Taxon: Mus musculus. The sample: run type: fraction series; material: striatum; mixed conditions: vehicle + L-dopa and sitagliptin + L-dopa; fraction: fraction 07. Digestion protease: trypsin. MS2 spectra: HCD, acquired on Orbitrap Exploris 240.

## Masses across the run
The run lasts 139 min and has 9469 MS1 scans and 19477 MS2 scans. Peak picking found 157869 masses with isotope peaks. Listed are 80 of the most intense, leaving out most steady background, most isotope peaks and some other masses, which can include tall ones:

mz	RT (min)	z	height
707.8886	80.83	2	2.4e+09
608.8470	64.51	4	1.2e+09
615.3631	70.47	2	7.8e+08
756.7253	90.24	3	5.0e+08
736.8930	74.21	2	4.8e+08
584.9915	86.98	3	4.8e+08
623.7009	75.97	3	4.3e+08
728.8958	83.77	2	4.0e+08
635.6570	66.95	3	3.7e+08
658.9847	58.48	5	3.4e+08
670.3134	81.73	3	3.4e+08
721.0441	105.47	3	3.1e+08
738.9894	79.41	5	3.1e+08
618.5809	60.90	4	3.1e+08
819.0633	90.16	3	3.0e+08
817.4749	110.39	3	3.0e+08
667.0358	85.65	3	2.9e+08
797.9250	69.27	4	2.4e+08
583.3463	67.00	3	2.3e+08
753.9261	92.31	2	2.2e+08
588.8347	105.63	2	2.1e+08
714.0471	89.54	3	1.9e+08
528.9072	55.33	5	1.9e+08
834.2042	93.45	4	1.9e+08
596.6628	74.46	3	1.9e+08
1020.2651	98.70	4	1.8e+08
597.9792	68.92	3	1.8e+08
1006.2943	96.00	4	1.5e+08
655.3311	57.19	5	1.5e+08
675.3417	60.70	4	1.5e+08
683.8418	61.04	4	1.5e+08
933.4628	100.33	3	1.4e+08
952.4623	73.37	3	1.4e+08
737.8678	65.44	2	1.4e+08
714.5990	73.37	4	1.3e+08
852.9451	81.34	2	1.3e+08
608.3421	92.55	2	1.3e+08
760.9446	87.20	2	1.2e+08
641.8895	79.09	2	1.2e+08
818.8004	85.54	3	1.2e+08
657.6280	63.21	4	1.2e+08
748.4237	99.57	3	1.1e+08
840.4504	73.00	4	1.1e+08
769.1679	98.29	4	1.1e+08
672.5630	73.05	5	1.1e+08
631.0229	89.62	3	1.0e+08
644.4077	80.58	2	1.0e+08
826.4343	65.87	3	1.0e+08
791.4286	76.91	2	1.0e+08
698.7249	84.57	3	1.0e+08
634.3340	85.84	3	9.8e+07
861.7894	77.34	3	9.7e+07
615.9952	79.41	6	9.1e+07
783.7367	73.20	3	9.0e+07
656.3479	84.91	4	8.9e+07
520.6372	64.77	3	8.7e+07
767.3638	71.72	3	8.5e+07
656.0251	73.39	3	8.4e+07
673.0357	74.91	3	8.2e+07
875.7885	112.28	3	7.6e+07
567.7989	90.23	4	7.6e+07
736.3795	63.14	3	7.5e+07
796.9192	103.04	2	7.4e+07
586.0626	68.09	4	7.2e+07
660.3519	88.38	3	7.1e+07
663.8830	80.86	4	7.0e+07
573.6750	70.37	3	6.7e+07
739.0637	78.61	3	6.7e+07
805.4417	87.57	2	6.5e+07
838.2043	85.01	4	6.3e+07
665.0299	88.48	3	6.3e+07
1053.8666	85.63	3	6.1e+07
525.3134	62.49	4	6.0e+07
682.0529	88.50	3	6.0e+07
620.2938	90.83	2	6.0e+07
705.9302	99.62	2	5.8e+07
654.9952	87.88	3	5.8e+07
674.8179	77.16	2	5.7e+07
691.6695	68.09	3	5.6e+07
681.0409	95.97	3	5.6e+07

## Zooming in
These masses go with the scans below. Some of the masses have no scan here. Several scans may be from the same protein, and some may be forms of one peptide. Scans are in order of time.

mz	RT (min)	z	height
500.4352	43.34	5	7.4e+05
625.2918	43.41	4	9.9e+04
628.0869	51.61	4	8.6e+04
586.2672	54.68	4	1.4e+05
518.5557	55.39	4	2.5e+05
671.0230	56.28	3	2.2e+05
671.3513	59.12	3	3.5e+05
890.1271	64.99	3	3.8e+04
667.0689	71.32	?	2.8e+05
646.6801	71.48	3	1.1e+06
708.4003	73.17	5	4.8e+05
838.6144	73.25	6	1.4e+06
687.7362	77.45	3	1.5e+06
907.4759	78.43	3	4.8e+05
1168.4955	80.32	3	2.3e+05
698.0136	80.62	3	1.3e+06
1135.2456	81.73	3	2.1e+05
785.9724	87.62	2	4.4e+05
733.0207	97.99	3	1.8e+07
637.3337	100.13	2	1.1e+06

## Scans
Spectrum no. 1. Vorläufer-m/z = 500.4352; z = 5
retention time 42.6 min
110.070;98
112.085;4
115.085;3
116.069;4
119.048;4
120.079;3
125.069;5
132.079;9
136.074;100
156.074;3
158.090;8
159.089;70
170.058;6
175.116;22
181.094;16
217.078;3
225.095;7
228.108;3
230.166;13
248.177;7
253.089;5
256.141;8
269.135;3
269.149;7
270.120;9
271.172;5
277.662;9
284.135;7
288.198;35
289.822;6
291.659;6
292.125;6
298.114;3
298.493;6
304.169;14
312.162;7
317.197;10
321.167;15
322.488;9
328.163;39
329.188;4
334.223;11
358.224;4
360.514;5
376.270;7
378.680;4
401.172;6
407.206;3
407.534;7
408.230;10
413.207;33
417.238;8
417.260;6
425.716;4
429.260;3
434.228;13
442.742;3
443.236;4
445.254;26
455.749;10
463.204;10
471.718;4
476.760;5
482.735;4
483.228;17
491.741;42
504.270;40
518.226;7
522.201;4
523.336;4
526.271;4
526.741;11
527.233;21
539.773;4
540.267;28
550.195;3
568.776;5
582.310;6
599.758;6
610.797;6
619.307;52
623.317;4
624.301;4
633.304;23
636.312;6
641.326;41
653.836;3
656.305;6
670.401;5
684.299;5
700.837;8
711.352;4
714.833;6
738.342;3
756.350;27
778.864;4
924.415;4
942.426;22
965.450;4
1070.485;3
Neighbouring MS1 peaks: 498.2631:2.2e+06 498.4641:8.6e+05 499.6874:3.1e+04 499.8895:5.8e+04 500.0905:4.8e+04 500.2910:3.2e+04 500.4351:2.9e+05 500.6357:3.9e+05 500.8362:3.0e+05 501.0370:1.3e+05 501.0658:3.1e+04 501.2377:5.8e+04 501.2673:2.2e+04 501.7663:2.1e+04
Annotated peaks: 175.116 is y1 | 288.198 is y2 | 417.238 is y3 | 504.270 is y4 | 641.326 is y5 | 321.167 is y5^2+ | 756.350 is y6 | 378.680 is y6^2+ | 942.426 is y7 | 471.718 is y7^2+ | 1070.485 is y8 | 317.197 is b1 | 445.254 is b2 | 582.310 is b3 | 291.659 is b3^2+ | 711.352 is b4 | 434.228 is b5^2+ | 289.822 is b5^3+ | 491.741 is b6^2+ | 328.163 is b6^3+ | 540.267 is b7^2+ | 360.514 is b7^3+ | 633.304 is b8^2+ | 714.833 is b9^2+ | 778.864 is b10^2+ | 158.090 is y1-NH3 | 271.172 is y2-NH3 | 623.317 is y5-H2O | 624.301 is y5-NH3 | 312.162 is y5-H2O^2+ | 738.342 is y6-H2O | 924.415 is y7-H2O | 463.204 is y7-NH3^2+ | 526.741 is y8-H2O^2+ | 527.233 is y8-NH3^2+ | 425.716 is b5-NH3^2+ | 965.450 is b6-NH3 | 482.735 is b6-H2O^2+ | 483.228 is b6-NH3^2+ | 417.260 is a2 | 217.078 is int(SE) | 225.095 is int(HS) | 253.089 is int(DH) | 256.141 is int(PW-CO) | 284.135 is int(PW) | 292.125 is int(YQ) | 401.172 is int(ERD) | 110.070 is immonium H | 112.085 is immonium R-NH3 | 136.074 is immonium Y | 159.089 is immonium W | 230.166 is intact tag
Rank 1: (tmt)-SQHERDPWYQWDHSELR (0.99)
Source protein: NADH dehydrogenase [ubiquinone] 1 beta subcomplex subunit 8, mitochondrial (Ndufb8, Q9D6J5)

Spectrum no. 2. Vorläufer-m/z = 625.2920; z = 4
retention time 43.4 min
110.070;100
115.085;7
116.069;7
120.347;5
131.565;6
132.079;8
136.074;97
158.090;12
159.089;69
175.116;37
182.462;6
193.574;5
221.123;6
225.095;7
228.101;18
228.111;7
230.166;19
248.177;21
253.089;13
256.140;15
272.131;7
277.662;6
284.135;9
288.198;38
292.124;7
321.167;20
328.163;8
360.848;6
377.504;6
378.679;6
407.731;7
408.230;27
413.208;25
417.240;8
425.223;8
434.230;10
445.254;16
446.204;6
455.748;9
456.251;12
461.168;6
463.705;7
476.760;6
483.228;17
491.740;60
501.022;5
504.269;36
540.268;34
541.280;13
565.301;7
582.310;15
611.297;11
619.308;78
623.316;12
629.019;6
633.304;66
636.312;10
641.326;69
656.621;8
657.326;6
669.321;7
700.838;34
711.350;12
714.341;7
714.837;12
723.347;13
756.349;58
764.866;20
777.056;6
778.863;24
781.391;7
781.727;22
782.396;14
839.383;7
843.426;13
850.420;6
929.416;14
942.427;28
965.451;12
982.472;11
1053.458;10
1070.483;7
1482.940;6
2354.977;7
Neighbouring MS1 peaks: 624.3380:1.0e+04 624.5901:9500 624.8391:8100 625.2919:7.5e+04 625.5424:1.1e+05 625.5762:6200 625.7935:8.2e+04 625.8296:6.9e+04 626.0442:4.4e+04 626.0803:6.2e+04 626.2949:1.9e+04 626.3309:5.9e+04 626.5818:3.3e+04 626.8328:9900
Same neutral mass as scan 1, at another charge. Recurring here: scan 1's y3, y4, y5, y5^2+, y6, y6^2+, y7 and y8.
Annotated peaks: 175.116 is y1 | 288.198 is y2 | 417.240 is y3 | 504.269 is y4 | 641.326 is y5 | 321.167 is y5^2+ | 756.349 is y6 | 378.679 is y6^2+ | 942.427 is y7 | 1070.483 is y8 | 445.254 is b2 | 582.310 is b3 | 711.350 is b4 | 434.230 is b5^2+ | 982.472 is b6 | 491.740 is b6^2+ | 328.163 is b6^3+ | 540.268 is b7^2+ | 633.304 is b8^2+ | 714.837 is b9^2+ | 778.863 is b10^2+ | 929.416 is b12^2+ | 158.090 is y1-NH3 | 623.316 is y5-H2O | 1053.458 is y8-NH3 | 850.420 is b5-NH3 | 425.223 is b5-H2O^2+ | 965.451 is b6-NH3 | 483.228 is b6-NH3^2+ | 225.095 is int(HS) | 253.089 is int(DH) | 256.140 is int(PW-CO) | 272.131 is int(RD) | 284.135 is int(PW) | 292.124 is int(YQ) | 110.070 is immonium H | 136.074 is immonium Y | 159.089 is immonium W | 230.166 is intact tag
Rank 1: (tmt)-SQHERDPWYQWDHSELR (0.99)
Source protein: NADH dehydrogenase [ubiquinone] 1 beta subcomplex subunit 8, mitochondrial (Ndufb8, Q9D6J5)

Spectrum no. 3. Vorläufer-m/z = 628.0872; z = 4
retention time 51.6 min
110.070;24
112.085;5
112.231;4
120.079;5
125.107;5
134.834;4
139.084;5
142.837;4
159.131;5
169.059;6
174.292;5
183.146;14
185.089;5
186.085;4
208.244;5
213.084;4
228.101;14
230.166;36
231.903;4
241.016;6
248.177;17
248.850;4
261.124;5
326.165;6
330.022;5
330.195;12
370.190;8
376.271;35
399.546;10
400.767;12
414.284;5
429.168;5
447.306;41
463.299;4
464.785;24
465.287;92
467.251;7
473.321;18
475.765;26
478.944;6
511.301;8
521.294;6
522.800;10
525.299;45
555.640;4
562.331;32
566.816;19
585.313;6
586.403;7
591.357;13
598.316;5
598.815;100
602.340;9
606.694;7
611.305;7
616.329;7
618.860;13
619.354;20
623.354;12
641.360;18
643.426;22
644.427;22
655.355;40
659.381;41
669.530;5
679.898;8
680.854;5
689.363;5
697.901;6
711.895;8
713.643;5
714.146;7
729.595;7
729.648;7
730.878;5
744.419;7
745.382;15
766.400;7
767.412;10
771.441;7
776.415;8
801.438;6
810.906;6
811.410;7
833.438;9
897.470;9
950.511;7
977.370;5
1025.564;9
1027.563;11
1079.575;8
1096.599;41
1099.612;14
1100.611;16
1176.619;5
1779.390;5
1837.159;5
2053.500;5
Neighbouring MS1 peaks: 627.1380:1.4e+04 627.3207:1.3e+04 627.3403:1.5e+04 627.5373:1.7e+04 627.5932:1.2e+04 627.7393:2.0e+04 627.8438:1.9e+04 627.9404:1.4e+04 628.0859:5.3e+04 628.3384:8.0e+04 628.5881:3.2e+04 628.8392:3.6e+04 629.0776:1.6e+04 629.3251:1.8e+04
Annotated peaks: 376.271 is y1 | 447.306 is y2 | 562.331 is y3 | 659.381 is y4 | 330.195 is y4^2+ | 730.878 is y12^2+ | 766.400 is b4 | 475.765 is b6^2+ | 525.299 is b7^2+ | 598.815 is b8^2+ | 399.546 is b8^3+ | 655.355 is b9^2+ | 711.895 is b10^2+ | 776.415 is b11^2+ | 833.438 is b13^2+ | 619.354 is b3-H2O | 467.251 is b6-NH3^2+ | 767.412 is b11-H2O^2+ | 186.085 is int(GGA) | 110.070 is immonium H | 112.085 is immonium R-NH3 | 230.166 is intact tag
Rank 1: (tmt)-NRHEIAVM(ox)LLEGGANPDAK(tmt) (0.99)
Source protein: 26S proteasome non-ATPase regulatory subunit 10 (Psmd10, Q9Z2X2)

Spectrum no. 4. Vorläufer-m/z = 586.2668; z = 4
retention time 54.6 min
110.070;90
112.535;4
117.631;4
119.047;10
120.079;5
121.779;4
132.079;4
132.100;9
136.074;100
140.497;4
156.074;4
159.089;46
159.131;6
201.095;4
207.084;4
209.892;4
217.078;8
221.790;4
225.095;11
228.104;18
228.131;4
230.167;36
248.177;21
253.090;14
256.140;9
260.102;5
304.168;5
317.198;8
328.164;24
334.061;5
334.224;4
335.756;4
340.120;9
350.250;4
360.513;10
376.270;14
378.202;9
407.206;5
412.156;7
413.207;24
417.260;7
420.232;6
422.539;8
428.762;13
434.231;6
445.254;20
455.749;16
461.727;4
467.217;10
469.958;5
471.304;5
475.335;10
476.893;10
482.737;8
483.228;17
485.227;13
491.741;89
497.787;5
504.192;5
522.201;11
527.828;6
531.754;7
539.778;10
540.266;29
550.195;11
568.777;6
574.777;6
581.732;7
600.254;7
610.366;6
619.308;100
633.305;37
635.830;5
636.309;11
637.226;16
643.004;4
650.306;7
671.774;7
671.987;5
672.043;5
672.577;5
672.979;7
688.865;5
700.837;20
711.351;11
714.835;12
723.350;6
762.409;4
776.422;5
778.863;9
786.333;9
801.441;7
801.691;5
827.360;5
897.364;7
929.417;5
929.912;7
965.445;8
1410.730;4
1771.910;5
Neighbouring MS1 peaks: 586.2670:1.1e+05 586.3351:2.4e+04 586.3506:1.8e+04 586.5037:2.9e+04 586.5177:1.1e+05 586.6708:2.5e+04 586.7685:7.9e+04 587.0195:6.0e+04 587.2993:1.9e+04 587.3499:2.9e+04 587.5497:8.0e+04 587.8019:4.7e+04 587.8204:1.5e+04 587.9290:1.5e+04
Relative to scan 2, this peptide measures about 156.10 Da lighter. The peaks in common include scan 2's b5^2+, b6^2+, b6^3+, b7^2+, b8^2+, b9^2+, b10^2+ and b12^2+. Moved by the same mass: that scan's y2 to 132.100 (y1 here), y5 to 485.227 (y4 here), y6 to 600.254 (y5 here), y7 to 786.333 (y6 here).
Annotated peaks: 132.100 is y1 | 485.227 is y4 | 600.254 is y5 | 786.333 is y6 | 317.198 is b1 | 445.254 is b2 | 711.351 is b4 | 434.231 is b5^2+ | 491.741 is b6^2+ | 328.164 is b6^3+ | 540.266 is b7^2+ | 360.513 is b7^3+ | 633.305 is b8^2+ | 422.539 is b8^3+ | 714.835 is b9^2+ | 476.893 is b9^3+ | 778.863 is b10^2+ | 929.417 is b12^2+ | 467.217 is y4-H2O | 897.364 is y7-NH3 | 965.445 is b6-NH3 | 482.737 is b6-H2O^2+ | 483.228 is b6-NH3^2+ | 531.754 is b7-NH3^2+ | 417.260 is a2 | 207.084 is int(HS-H2O) | 217.078 is int(SE) | 225.095 is int(HS) | 253.090 is int(DH) | 340.120 is int(DHS) | 110.070 is immonium H | 136.074 is immonium Y | 159.089 is immonium W | 230.167 is intact tag | 929.912 is b12^2+ isotope
Rank 1: (tmt)-SQHERDPWYQWDHSEL (0.99)
Source protein: NADH dehydrogenase [ubiquinone] 1 beta subcomplex subunit 8, mitochondrial (Ndufb8, Q9D6J5)

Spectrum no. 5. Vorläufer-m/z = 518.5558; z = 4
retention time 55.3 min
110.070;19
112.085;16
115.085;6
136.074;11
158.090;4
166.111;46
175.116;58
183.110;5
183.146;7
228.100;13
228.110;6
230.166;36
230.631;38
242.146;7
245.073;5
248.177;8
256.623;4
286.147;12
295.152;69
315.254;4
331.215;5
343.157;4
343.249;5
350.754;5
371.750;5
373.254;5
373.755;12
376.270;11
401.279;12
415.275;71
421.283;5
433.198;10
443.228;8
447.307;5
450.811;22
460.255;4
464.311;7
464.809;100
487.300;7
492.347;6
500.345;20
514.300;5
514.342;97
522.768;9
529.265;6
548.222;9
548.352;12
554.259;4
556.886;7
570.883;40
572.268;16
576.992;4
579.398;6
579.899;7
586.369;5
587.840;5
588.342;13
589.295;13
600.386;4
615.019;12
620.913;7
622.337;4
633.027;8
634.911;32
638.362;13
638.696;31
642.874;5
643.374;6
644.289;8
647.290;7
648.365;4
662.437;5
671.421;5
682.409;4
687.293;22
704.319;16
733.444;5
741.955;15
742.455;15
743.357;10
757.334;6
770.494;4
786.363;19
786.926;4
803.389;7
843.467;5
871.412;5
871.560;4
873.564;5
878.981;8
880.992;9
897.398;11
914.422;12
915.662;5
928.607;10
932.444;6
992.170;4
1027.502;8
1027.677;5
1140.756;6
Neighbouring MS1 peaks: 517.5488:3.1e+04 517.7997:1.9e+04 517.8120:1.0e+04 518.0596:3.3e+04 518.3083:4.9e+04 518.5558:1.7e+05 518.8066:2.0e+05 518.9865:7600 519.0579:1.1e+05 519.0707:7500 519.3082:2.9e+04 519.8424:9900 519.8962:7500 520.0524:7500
Annotated peaks: 175.116 is y1 | 331.215 is y2 | 166.111 is y2^2+ | 460.255 is y3 | 230.631 is y3^2+ | 589.295 is y4 | 295.152 is y4^2+ | 704.319 is y5 | 803.389 is y6 | 522.768 is y8^2+ | 576.992 is y12^3+ | 343.249 is b1 | 350.754 is b2^2+ | 415.275 is b3^2+ | 928.607 is b4 | 464.809 is b4^2+ | 1027.677 is b5 | 514.342 is b5^2+ | 1140.756 is b6 | 570.883 is b6^2+ | 634.911 is b7^2+ | 741.955 is b9^2+ | 158.090 is y1-NH3 | 443.228 is y3-NH3 | 572.268 is y4-NH3 | 286.147 is y4-H2O^2+ | 687.293 is y5-NH3 | 786.363 is y6-NH3 | 914.422 is y7-NH3 | 1027.502 is y8-NH3 | 733.444 is b9-NH3^2+ | 315.254 is a1 | 514.300 is prec-NH3^4+ | 242.146 is int(LQ) | 245.073 is int(DE) | 343.157 is int(QVD) | 487.300 is int(K(tmt)E) | 586.369 is int(K(tmt)EV) | 112.085 is immonium R-NH3 | 230.166 is intact tag | 742.455 is b9^2+ isotope
Rank 1: (tmt)-LK(tmt)EVVLQVDEERR (0.99)
Source protein: Myosin-14 (Myh14, Q6URW6)

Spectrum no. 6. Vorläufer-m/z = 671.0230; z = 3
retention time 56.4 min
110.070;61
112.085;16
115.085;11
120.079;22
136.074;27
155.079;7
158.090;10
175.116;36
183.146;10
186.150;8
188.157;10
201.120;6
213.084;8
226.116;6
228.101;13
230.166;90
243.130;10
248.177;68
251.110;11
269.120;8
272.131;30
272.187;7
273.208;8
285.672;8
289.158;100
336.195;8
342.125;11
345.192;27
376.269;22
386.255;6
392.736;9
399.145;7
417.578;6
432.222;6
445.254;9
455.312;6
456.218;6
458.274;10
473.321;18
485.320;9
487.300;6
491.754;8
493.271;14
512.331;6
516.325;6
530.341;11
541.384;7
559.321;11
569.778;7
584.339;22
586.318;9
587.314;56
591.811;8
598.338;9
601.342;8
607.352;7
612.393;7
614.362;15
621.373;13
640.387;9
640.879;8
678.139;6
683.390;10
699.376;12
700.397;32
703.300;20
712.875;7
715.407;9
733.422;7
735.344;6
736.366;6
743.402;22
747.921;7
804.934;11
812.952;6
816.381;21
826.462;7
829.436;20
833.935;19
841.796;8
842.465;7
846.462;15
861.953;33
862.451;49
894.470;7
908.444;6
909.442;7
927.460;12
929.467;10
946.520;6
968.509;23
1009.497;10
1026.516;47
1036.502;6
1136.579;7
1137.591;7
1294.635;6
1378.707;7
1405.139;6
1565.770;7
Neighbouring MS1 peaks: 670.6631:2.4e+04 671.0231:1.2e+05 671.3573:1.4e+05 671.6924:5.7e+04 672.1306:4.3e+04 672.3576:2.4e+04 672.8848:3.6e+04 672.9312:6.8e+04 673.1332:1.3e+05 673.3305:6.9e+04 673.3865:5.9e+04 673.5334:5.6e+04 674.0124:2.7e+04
Annotated peaks: 175.116 is y1 | 289.158 is y2 | 703.300 is y6 | 816.381 is y7 | 929.467 is y8 | 1026.516 is y9 | 591.811 is y10^2+ | 712.875 is y12^2+ | 833.935 is y14^2+ | 345.192 is b1 | 458.274 is b2 | 587.314 is b3 | 700.397 is b4 | 829.436 is b5 | 493.271 is b6^2+ | 598.338 is b8^2+ | 683.390 is b10^2+ | 861.953 is b13^2+ | 158.090 is y1-NH3 | 272.131 is y2-NH3 | 1009.497 is y9-NH3 | 1294.635 is y11-NH3 | 968.509 is b6-NH3 | 559.321 is a3 | 112.085 is immonium R-NH3 | 230.166 is intact tag | 862.451 is b13^2+ isotope
Rank 1: (tmt)-DLEIERPILGQNDNR (0.99)
Source protein: Protein NDRG3 (Ndrg3, Q9QYF9)

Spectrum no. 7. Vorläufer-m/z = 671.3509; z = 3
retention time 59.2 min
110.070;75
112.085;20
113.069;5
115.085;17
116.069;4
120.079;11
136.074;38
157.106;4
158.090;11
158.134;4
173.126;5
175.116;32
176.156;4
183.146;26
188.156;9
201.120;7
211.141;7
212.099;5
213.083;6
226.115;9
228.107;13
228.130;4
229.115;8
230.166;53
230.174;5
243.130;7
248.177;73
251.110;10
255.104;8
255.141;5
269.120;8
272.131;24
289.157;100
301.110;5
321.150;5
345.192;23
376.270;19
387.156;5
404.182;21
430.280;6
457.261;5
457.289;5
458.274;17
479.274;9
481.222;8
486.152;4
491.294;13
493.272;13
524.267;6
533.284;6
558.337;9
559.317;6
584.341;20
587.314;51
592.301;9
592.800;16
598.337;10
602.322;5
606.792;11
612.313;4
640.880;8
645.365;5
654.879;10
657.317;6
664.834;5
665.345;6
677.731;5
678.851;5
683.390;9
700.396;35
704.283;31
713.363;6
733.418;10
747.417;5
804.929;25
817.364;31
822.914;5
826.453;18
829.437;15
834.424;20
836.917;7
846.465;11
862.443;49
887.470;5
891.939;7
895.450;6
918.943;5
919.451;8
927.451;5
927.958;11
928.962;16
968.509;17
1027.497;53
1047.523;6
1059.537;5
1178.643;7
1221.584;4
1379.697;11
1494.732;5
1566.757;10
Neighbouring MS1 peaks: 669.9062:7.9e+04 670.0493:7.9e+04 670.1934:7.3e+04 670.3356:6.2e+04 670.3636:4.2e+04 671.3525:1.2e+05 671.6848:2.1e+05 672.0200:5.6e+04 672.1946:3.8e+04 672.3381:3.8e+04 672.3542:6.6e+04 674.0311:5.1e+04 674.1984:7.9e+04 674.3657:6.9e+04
Compared with scan 6, the neutral mass is about 0.98 Da heavier. Recurring here: scan 6's b3, b4, b5, b6^2+, b8^2+, b10^2+, y1 and y2. Moved by the same mass, divided by the ion's charge: scan 6's b13^2+ to 862.443, y6 to 704.283, y7 to 817.364, y9 to 1027.497, y10^2+ to 592.301.
Annotated peaks: 175.116 is y1 | 289.157 is y2 | 404.182 is y3 | 704.283 is y6 | 817.364 is y7 | 1027.497 is y9 | 592.301 is y10^2+ | 713.363 is y12^2+ | 834.424 is y14^2+ | 345.192 is b1 | 458.274 is b2 | 587.314 is b3 | 700.396 is b4 | 829.437 is b5 | 493.272 is b6^2+ | 598.337 is b8^2+ | 654.879 is b9^2+ | 683.390 is b10^2+ | 747.417 is b11^2+ | 804.929 is b12^2+ | 862.443 is b13^2+ | 157.106 is y1-H2O | 158.090 is y1-NH3 | 272.131 is y2-NH3 | 387.156 is y3-NH3 | 968.509 is b6-NH3 | 533.284 is b7-NH3^2+ | 1178.643 is b8-NH3 | 430.280 is a2 | 559.317 is a3 | 665.345 is prec-H2O^3+ | 183.146 is int(PI-CO) | 211.141 is int(PI) | 243.130 is int(LE) | 301.110 is int(GQN(deam)) | 112.085 is immonium R-NH3 | 230.166 is intact tag
Rank 1: (tmt)-DLEIERPILGQN(deam)DNR (0.98)
Source protein: Protein NDRG3 (Ndrg3, Q9QYF9)

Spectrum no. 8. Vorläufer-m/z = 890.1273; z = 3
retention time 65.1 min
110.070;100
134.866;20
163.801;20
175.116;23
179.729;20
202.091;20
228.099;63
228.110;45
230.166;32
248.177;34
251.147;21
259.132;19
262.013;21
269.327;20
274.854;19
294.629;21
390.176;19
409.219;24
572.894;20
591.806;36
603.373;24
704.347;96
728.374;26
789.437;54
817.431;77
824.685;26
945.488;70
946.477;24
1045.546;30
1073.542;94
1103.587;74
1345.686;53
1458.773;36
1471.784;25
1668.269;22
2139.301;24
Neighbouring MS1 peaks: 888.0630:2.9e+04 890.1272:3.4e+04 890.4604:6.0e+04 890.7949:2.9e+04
Annotated peaks: 175.116 is y1 | 603.373 is y5 | 1103.587 is y10 | 1345.686 is y12 | 1458.773 is y13 | 704.347 is b5 | 817.431 is b6 | 945.488 is b7 | 1073.542 is b8 | 789.437 is a6 | 1045.546 is a8 | 251.147 is int(HL) | 110.070 is immonium H | 230.166 is intact tag
Rank 1: (tmt)-GSLC(cam)GLQQHLNQGTNVETITLR (0.90)
Source protein: C2 domain-containing protein 3 (C2cd3, Q52KB6)

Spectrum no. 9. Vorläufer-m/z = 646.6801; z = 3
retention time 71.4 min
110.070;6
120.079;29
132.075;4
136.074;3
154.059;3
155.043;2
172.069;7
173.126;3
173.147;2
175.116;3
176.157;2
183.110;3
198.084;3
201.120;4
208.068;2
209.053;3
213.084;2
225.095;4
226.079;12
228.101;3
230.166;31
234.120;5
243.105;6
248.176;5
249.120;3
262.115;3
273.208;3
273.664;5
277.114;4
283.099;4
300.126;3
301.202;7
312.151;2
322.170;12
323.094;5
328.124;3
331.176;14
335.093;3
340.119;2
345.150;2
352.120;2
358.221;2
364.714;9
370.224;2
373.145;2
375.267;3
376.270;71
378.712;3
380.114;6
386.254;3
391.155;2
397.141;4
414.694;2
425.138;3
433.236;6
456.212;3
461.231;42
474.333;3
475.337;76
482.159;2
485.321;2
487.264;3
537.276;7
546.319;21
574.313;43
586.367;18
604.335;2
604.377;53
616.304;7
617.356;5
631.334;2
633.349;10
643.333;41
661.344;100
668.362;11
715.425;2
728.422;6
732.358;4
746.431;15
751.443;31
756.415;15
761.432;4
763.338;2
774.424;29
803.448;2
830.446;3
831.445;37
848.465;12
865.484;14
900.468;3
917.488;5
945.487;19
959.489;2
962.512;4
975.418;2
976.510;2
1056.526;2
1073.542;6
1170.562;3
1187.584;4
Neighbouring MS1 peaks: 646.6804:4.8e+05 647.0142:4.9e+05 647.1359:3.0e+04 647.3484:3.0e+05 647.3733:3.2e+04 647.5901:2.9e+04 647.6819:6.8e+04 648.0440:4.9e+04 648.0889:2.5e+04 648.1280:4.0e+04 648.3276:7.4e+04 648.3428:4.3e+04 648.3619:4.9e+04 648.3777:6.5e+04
Annotated peaks: 376.270 is y1 | 475.337 is y2 | 604.377 is y3 | 751.443 is y4 | 865.484 is y5 | 301.202 is b1 | 461.231 is b2 | 574.313 is b3 | 661.344 is b4 | 774.424 is b5 | 831.445 is b6 | 945.487 is b7 | 1073.542 is b8 | 1187.584 is b9 | 586.367 is y3-H2O | 848.465 is y5-NH3 | 976.510 is y6-NH3 | 643.333 is b4-H2O | 756.415 is b5-H2O | 1056.526 is b8-NH3 | 1170.562 is b9-NH3 | 273.208 is a1 | 433.236 is a2 | 546.319 is a3 | 633.349 is a4 | 746.431 is a5 | 803.448 is a6 | 917.488 is a7 | 172.069 is int(GN) | 173.126 is int(IS-CO) | 183.110 is int(IS-H2O) | 201.120 is int(IS) | 234.120 is int(NF-CO) | 243.105 is int(NQ) | 249.120 is int(FE-CO) | 262.115 is int(NF) | 277.114 is int(FE) | 300.126 is int(GNQ) | 373.145 is int(NFE-H2O) | 391.155 is int(NFE) | 120.079 is immonium F | 230.166 is intact tag
Rank 1: (tmt)-AC(cam)ISIGNQNFEVK(tmt) (0.99)
Source protein: Dual specificity mitogen-activated protein kinase kinase 6 (Map2k6, P70236)

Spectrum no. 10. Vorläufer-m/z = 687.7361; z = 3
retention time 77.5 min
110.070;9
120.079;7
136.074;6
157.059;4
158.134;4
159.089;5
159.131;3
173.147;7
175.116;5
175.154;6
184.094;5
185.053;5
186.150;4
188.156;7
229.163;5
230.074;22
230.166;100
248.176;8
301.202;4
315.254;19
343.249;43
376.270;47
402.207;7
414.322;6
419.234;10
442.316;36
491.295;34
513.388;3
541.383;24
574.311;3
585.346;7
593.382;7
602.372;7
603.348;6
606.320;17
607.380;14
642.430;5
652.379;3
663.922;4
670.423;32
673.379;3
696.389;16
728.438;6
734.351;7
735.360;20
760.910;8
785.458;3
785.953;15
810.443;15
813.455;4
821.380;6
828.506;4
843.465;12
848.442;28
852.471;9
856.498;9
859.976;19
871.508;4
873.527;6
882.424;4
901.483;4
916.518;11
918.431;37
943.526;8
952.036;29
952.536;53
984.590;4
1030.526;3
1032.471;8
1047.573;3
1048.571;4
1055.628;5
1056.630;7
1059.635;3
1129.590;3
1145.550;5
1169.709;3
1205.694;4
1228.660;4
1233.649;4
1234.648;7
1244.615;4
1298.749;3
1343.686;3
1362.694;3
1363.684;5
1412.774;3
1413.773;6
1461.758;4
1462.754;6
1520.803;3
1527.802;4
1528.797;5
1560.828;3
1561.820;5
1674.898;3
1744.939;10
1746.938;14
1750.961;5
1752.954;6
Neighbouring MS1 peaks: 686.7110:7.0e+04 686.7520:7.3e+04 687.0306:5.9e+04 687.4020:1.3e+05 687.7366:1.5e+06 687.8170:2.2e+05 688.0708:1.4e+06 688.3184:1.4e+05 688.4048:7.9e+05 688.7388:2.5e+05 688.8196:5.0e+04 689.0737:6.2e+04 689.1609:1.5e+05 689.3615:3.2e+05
Annotated peaks: 376.270 is y1 | 491.295 is y2 | 606.320 is y3 | 735.360 is y4 | 848.442 is y5 | 1205.694 is y6 | 603.348 is y6^2+ | 696.389 is y7^2+ | 1520.803 is y8 | 760.910 is y8^2+ | 810.443 is y9^2+ | 859.976 is y10^2+ | 343.249 is b1 | 442.316 is b2 | 541.383 is b3 | 670.423 is b4 | 856.498 is b5 | 607.380 is b6^2+ | 663.922 is b7^2+ | 728.438 is b8^2+ | 785.953 is b9^2+ | 843.465 is b10^2+ | 315.254 is a1 | 414.322 is a2 | 513.388 is a3 | 642.430 is a4 | 828.506 is a5 | 673.379 is int(EWK(tmt)) | 159.089 is immonium W | 230.166 is intact tag
Rank 1: (tmt)-LVVEWK(tmt)LEDDK(tmt) (0.99)
Source protein: NPC intracellular cholesterol transporter 2 (Npc2, Q9Z0J0)

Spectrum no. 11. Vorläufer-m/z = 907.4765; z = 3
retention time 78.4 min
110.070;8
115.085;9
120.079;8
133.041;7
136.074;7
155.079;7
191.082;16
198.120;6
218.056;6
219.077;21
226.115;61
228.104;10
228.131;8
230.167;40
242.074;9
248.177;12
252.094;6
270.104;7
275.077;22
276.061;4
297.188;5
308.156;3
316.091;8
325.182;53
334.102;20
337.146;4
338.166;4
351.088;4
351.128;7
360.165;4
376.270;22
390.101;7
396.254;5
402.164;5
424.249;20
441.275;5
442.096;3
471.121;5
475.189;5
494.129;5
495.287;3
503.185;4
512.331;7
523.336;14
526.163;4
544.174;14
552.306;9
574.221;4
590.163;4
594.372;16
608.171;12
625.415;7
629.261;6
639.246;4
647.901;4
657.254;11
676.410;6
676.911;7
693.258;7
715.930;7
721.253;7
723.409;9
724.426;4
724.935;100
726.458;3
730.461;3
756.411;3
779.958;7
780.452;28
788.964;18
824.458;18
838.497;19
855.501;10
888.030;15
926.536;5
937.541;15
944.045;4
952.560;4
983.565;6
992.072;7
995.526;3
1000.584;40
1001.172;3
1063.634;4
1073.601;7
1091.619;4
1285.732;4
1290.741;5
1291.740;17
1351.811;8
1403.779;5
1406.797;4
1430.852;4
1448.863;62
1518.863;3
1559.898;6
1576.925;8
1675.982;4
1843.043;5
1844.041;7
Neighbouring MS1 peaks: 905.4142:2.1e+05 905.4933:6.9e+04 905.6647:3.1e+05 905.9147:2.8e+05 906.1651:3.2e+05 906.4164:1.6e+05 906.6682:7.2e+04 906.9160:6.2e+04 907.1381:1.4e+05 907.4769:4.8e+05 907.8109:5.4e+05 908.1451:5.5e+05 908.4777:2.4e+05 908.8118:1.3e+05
Annotated peaks: 376.270 is y1 | 523.336 is y2 | 594.372 is y3 | 723.409 is y4 | 824.458 is y5 | 937.541 is y6 | 647.901 is y7^2+ | 1351.811 is y8 | 676.410 is y8^2+ | 1448.863 is y9 | 724.935 is y9^2+ | 1576.925 is y10 | 788.964 is y10^2+ | 1675.982 is y11 | 838.497 is y11^2+ | 888.030 is y12^2+ | 1000.584 is y14^2+ | 219.077 is b2 | 334.102 is b3 | 494.129 is b4 | 608.171 is b6 | 721.253 is b7 | 1430.852 is y9-H2O | 715.930 is y9-H2O^2+ | 1559.898 is y10-NH3 | 779.958 is y10-H2O^2+ | 780.452 is y10-NH3^2+ | 992.072 is y14-NH3^2+ | 155.079 is b2-CH4SO | 270.104 is b3-CH4SO | 316.091 is b3-H2O | 544.174 is b6-CH4SO | 590.163 is b6-H2O | 657.254 is b7-CH4SO | 191.082 is a2 | 693.258 is a7 | 198.120 is int(PQ-CO) | 218.056 is int(C(cam)G) | 226.115 is int(PQ) | 228.131 is int(QV) | 275.077 is int(C(cam)GG) | 276.061 is int(DC(cam)) | 325.182 is int(PQV) | 390.101 is int(DC(cam)GG) | 424.249 is int(PQVV) | 512.331 is int(PGK(tmt)) | 552.306 is int(PQVVQ) | 625.415 is int(PGK(tmt)L) | 726.458 is int(PGK(tmt)LT) | 855.501 is int(PGK(tmt)LTE) | 120.079 is immonium F | 133.041 is immonium C(cam) | 230.167 is intact tag | 676.911 is y8^2+ isotope
Rank 1: M(ox)ADC(cam)GGLPQVVQPGK(tmt)LTEAFK(tmt) (0.99)
Source protein: Protein NDRG3 (Ndrg3, Q9QYF9)

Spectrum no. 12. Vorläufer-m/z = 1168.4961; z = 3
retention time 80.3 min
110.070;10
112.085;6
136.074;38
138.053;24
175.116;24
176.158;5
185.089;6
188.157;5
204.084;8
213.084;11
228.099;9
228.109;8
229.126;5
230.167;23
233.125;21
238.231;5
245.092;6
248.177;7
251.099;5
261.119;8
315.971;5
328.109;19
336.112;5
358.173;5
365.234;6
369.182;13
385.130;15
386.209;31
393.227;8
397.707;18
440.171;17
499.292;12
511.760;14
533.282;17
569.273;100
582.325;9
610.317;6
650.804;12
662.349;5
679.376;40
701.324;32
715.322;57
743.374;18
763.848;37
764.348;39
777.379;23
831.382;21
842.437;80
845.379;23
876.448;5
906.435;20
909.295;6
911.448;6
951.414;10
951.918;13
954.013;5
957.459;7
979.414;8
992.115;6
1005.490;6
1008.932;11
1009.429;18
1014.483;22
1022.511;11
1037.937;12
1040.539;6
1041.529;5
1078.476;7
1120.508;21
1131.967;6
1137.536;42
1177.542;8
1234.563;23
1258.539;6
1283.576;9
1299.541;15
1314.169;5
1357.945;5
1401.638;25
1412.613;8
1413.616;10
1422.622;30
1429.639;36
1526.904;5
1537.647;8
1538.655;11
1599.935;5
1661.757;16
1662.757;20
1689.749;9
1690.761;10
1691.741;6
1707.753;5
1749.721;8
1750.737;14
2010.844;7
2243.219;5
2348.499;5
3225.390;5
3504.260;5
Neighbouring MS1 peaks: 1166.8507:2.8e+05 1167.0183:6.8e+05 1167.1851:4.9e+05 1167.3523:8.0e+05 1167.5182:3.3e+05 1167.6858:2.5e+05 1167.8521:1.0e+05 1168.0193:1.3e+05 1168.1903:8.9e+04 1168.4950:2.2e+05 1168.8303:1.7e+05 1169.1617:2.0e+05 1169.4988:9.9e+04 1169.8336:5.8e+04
Annotated peaks: 175.116 is y1 | 386.209 is y3 | 499.292 is y4 | 743.374 is y6 | 906.435 is y7 | 1078.476 is y9 | 393.227 is b1 | 397.707 is b4^2+ | 1022.511 is b6 | 511.760 is b6^2+ | 1137.536 is b7 | 569.273 is b7^2+ | 650.804 is b8^2+ | 1429.639 is b9 | 715.322 is b9^2+ | 763.848 is b10^2+ | 1689.749 is b11 | 845.379 is b11^2+ | 951.414 is b13^2+ | 1008.932 is b14^2+ | 369.182 is y3-NH3 | 582.325 is y5-CH4SO | 679.376 is y6-CH4SO | 842.437 is y7-CH4SO | 957.459 is y8-CH4SO | 1014.483 is y9-CH4SO | 1177.542 is y10-CH4SO | 1234.563 is y11-CH4SO | 1422.622 is y13-CH4SO | 1537.647 is y14-CH4SO | 1749.721 is y16-CH4SO | 777.379 is b4-NH3 | 876.448 is b5-NH3 | 1005.490 is b6-NH3 | 1120.508 is b7-NH3 | 1283.576 is b8-NH3 | 1412.613 is b9-NH3 | 365.234 is a1 | 610.317 is a3 | 1401.638 is a9 | 1661.757 is a11 | 185.089 is int(PD-CO) | 213.084 is int(PD) | 233.125 is int(PY-CO) | 245.092 is int(PM(ox)) | 261.119 is int(PY) | 328.109 is int(PDD) | 336.112 is int(YGD) | 358.173 is int(PYP) | 385.130 is int(PDDG) | 112.085 is immonium R-NH3 | 136.074 is immonium Y | 230.167 is intact tag | 764.348 is b10^2+ isotope | 951.918 is b13^2+ isotope | 1009.429 is b14^2+ isotope | 1413.616 is b9-NH3 isotope | 1538.655 is y14-CH4SO isotope | 1662.757 is a11 isotope | 1690.761 is b11 isotope | 1750.737 is y16-CH4SO isotope
Rank 1: (tmt)-YNMRVEDYEPYPDDGMGYGDYPM(ox)LPNR selected as M+1 (0.95)
Source protein: NADH dehydrogenase [ubiquinone] 1 beta subcomplex subunit 8, mitochondrial (Ndufb8, Q9D6J5)

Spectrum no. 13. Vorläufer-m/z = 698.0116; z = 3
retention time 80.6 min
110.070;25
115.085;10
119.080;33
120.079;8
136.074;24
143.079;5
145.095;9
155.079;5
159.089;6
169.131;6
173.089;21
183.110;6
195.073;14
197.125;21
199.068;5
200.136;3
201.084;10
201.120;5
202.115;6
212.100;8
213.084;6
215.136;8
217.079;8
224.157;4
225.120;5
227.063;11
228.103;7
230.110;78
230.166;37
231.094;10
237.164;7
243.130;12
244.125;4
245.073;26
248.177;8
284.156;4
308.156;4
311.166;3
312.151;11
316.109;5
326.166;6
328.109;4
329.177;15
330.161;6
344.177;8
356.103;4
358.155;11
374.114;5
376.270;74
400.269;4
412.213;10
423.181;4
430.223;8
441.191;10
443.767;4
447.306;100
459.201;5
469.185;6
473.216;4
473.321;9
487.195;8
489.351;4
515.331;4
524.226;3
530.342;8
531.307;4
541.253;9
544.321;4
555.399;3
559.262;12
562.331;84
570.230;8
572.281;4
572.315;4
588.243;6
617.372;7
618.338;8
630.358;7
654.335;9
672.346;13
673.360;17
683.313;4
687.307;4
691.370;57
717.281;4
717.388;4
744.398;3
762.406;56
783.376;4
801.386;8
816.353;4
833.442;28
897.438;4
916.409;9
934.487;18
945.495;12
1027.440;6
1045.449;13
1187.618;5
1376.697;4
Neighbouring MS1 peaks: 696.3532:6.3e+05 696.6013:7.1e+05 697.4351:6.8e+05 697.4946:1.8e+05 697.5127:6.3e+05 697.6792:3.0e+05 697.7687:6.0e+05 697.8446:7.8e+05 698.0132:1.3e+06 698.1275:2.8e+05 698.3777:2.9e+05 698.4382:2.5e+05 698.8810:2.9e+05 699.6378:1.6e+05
Annotated peaks: 376.270 is y1 | 447.306 is y2 | 224.157 is y2^2+ | 562.331 is y3 | 691.370 is y4 | 762.406 is y5 | 833.442 is y6 | 934.487 is y7 | 230.110 is b2 | 329.177 is b3 | 430.223 is b4 | 559.262 is b5 | 672.346 is b6 | 801.386 is b7 | 916.409 is b8 | 1045.449 is b9 | 544.321 is y3-H2O | 673.360 is y4-H2O | 744.398 is y5-H2O | 212.100 is b2-H2O | 213.084 is b2-NH3 | 311.166 is b3-H2O | 312.151 is b3-NH3 | 412.213 is b4-H2O | 541.253 is b5-H2O | 654.335 is b6-H2O | 783.376 is b7-H2O | 1027.440 is b9-H2O | 202.115 is a2 | 115.085 is int(AA-CO) | 143.079 is int(AA) | 145.095 is int(TA-CO) | 155.079 is int(TA-H2O) | 173.089 is int(TA) | 183.110 is int(VT-H2O) | 197.125 is int(LT-H2O) | 201.084 is int(AE) | 201.120 is int(VT) | 215.136 is int(LT) | 217.079 is int(ED-CO) | 225.120 is int(EL-H2O) | 227.063 is int(ED-H2O) | 231.094 is int(TE) | 243.130 is int(EL) | 244.125 is int(TAA) | 245.073 is int(ED) | 316.109 is int(AED) | 326.166 is int(TEL-H2O) | 330.161 is int(VTE) | 344.177 is int(TEL) | 356.103 is int(EDE-H2O) | 358.155 is int(LED) | 374.114 is int(EDE) | 459.201 is int(DELT) | 473.216 is int(TELE) | 487.195 is int(ELED) | 230.166 is intact tag
Rank 1: TQVTELEDELTAAEDAK(tmt) (0.99)
Source protein: Myosin-14 (Myh14, Q6URW6)

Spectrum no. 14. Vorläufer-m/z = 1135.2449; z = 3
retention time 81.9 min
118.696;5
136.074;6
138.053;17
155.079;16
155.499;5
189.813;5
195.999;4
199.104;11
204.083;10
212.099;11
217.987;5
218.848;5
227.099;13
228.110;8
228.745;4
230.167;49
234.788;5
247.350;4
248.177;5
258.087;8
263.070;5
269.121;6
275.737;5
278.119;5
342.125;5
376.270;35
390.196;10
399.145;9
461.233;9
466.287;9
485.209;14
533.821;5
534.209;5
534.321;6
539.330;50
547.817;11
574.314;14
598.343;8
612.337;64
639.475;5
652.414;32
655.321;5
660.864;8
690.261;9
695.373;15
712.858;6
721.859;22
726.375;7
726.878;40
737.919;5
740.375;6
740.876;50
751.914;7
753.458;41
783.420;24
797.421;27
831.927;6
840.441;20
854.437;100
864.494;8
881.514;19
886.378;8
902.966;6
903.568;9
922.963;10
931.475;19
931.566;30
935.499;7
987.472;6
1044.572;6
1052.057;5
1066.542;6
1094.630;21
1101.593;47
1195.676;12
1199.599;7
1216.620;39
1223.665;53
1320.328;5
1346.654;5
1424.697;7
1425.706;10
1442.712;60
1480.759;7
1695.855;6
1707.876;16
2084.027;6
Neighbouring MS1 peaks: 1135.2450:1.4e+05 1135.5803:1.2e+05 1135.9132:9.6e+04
Annotated peaks: 376.270 is y1 | 539.330 is y2 | 652.414 is y3 | 753.458 is y4 | 881.514 is y5 | 1044.572 is y6 | 1101.593 is y7 | 1216.620 is y8 | 1442.712 is y10 | 721.859 is y10^2+ | 1695.855 is y13 | 390.196 is b1 | 461.233 is b2 | 574.314 is b3 | 931.566 is b4 | 466.287 is b4^2+ | 1094.630 is b5 | 547.817 is b5^2+ | 1223.665 is b6 | 612.337 is b6^2+ | 660.864 is b7^2+ | 1480.759 is b8 | 740.876 is b8^2+ | 797.421 is b9^2+ | 1707.876 is b10 | 854.437 is b10^2+ | 902.966 is b11^2+ | 931.475 is b12^2+ | 864.494 is y5-NH3 | 1199.599 is y8-NH3 | 1424.697 is y10-H2O | 1425.706 is y10-NH3 | 712.858 is y10-H2O^2+ | 922.963 is b12-NH3^2+ | 903.568 is a4 | 1195.676 is a6 | 155.079 is int(PG) | 199.104 is int(EP-CO) | 212.099 is int(NP) | 227.099 is int(EP) | 258.087 is int(PC(cam)) | 269.121 is int(NPG) | 342.125 is int(PEN(deam)) | 399.145 is int(PEN(deam)G) | 485.209 is int(PC(cam)LN) | 690.261 is int(PEN(deam)GYQ) | 136.074 is immonium Y | 230.167 is intact tag
Rank 1: (tmt)-C(cam)ALK(tmt)YEPC(cam)LNPGVPEN(deam)GYQTLYK(tmt) selected as M+1 (0.90)
Source protein: Seizure 6-like protein 2 (Sez6l2, Q4V9Z5)

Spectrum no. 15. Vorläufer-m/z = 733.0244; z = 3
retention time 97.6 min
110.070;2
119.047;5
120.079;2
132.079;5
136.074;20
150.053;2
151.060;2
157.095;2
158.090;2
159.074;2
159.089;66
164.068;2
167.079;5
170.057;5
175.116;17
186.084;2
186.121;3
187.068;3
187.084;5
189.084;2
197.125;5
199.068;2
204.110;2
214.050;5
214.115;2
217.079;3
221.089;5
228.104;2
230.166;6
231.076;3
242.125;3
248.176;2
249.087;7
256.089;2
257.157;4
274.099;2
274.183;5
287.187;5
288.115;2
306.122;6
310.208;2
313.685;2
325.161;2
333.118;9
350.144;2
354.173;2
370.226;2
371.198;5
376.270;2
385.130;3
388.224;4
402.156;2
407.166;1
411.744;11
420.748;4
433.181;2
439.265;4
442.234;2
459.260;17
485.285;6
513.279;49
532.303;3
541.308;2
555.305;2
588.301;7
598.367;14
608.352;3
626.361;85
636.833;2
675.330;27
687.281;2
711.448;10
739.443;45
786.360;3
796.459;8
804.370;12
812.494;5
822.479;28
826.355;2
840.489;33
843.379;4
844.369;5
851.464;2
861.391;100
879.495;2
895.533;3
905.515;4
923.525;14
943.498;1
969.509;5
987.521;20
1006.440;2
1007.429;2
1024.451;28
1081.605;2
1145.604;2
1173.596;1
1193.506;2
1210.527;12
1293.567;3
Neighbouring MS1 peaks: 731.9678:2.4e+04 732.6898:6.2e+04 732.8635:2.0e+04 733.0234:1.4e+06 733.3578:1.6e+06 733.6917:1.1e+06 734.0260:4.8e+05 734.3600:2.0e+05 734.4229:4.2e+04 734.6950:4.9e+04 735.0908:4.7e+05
Annotated peaks: none made
Rank 1: no reliable match

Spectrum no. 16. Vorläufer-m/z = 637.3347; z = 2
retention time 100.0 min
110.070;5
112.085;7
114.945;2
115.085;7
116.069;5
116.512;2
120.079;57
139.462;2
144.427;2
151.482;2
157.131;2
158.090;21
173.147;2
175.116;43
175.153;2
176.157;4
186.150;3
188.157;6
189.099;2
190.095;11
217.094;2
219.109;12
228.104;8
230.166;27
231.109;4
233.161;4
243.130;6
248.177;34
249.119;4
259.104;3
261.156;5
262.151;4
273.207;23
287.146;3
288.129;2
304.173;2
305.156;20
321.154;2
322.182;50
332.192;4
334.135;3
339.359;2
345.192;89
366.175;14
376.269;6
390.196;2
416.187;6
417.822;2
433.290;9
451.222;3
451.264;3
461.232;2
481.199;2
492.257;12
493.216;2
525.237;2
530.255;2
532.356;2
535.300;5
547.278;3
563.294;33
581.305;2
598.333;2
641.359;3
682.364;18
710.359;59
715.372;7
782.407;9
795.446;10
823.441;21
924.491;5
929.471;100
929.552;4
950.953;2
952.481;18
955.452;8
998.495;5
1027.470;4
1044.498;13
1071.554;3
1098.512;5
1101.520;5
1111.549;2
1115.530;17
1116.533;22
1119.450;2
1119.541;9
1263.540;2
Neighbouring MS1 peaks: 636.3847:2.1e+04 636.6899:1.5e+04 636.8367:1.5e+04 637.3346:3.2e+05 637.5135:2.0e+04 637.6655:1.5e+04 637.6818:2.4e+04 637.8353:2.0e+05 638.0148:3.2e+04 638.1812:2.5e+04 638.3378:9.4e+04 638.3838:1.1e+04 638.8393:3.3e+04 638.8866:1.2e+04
Annotated peaks: 175.116 is y1 | 322.182 is y2 | 451.222 is y3 | 782.407 is y6 | 929.471 is y7 | 345.192 is b1 | 492.257 is b2 | 563.294 is b3 | 710.359 is b4 | 823.441 is b5 | 952.481 is b6 | 158.090 is y1-NH3 | 304.173 is y2-H2O | 305.156 is y2-NH3 | 547.278 is y4-NH3 | 535.300 is a3 | 682.364 is a4 | 795.446 is a5 | 924.491 is a6 | 219.109 is int(FA) | 233.161 is int(FL-CO) | 243.130 is int(LE) | 261.156 is int(FL) | 332.192 is int(AFL) | 366.175 is int(FAF) | 390.196 is int(FLE) | 461.232 is int(AFLE) | 112.085 is immonium R-NH3 | 120.079 is immonium F | 230.166 is intact tag
Rank 1: (tmt)-N(deam)FAFLEFR (0.99)
Source protein: Splicing factor U2AF 65 kDa subunit (U2af2, P26369)

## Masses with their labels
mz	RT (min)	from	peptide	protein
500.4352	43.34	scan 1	(tmt)-SQHERDPWYQWDHSELR	Ndufb8
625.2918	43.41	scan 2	(tmt)-SQHERDPWYQWDHSELR	Ndufb8
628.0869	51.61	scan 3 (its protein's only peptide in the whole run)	(tmt)-NRHEIAVM(ox)LLEGGANPDAK(tmt)	Psmd10 (rests on one peptide)
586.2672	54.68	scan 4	(tmt)-SQHERDPWYQWDHSEL	Ndufb8
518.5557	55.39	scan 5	(tmt)-LK(tmt)EVVLQVDEERR	Myh14
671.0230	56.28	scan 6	(tmt)-DLEIERPILGQNDNR	Ndrg3
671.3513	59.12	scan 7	(tmt)-DLEIERPILGQN(deam)DNR	Ndrg3
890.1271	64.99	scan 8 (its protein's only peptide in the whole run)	(tmt)-GSLC(cam)GLQQHLNQGTNVETITLR	C2cd3 (rests on one peptide)
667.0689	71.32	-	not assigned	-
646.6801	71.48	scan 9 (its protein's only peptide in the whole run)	(tmt)-AC(cam)ISIGNQNFEVK(tmt)	Map2k6 (rests on one peptide)
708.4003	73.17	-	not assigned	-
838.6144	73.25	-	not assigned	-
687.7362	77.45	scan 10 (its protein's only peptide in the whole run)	(tmt)-LVVEWK(tmt)LEDDK(tmt)	Npc2 (rests on one peptide)
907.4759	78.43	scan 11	M(ox)ADC(cam)GGLPQVVQPGK(tmt)LTEAFK(tmt)	Ndrg3
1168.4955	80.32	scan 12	(tmt)-YNMRVEDYEPYPDDGMGYGDYPM(ox)LPNR selected as M+1	Ndufb8
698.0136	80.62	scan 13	TQVTELEDELTAAEDAK(tmt)	Myh14
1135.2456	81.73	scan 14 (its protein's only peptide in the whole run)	(tmt)-C(cam)ALK(tmt)YEPC(cam)LNPGVPEN(deam)GYQTLYK(tmt) selected as M+1	Sez6l2 (rests on one peptide)
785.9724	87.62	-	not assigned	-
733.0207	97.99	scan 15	not assigned	-
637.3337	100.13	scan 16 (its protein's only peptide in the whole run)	(tmt)-N(deam)FAFLEFR	U2af2 (rests on one peptide)

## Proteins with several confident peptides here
- Scans 1, 2, 4 and 12: 3 peptides of NADH dehydrogenase [ubiquinone] 1 beta subcomplex subunit 8, mitochondrial (Ndufb8, Q9D6J5). These scans cover residues 55-98 of its 186 residues.
- Scans 5 and 13: 2 peptides of Myosin-14 (Myh14, Q6URW6). These scans cover residues 1567-1583 and 1872-1884 of its 2000 residues.
- Scans 6, 7 and 11: 2 peptides of Protein NDRG3 (Ndrg3, Q9QYF9). These scans cover residues 234-248 and 287-307 of its 375 residues.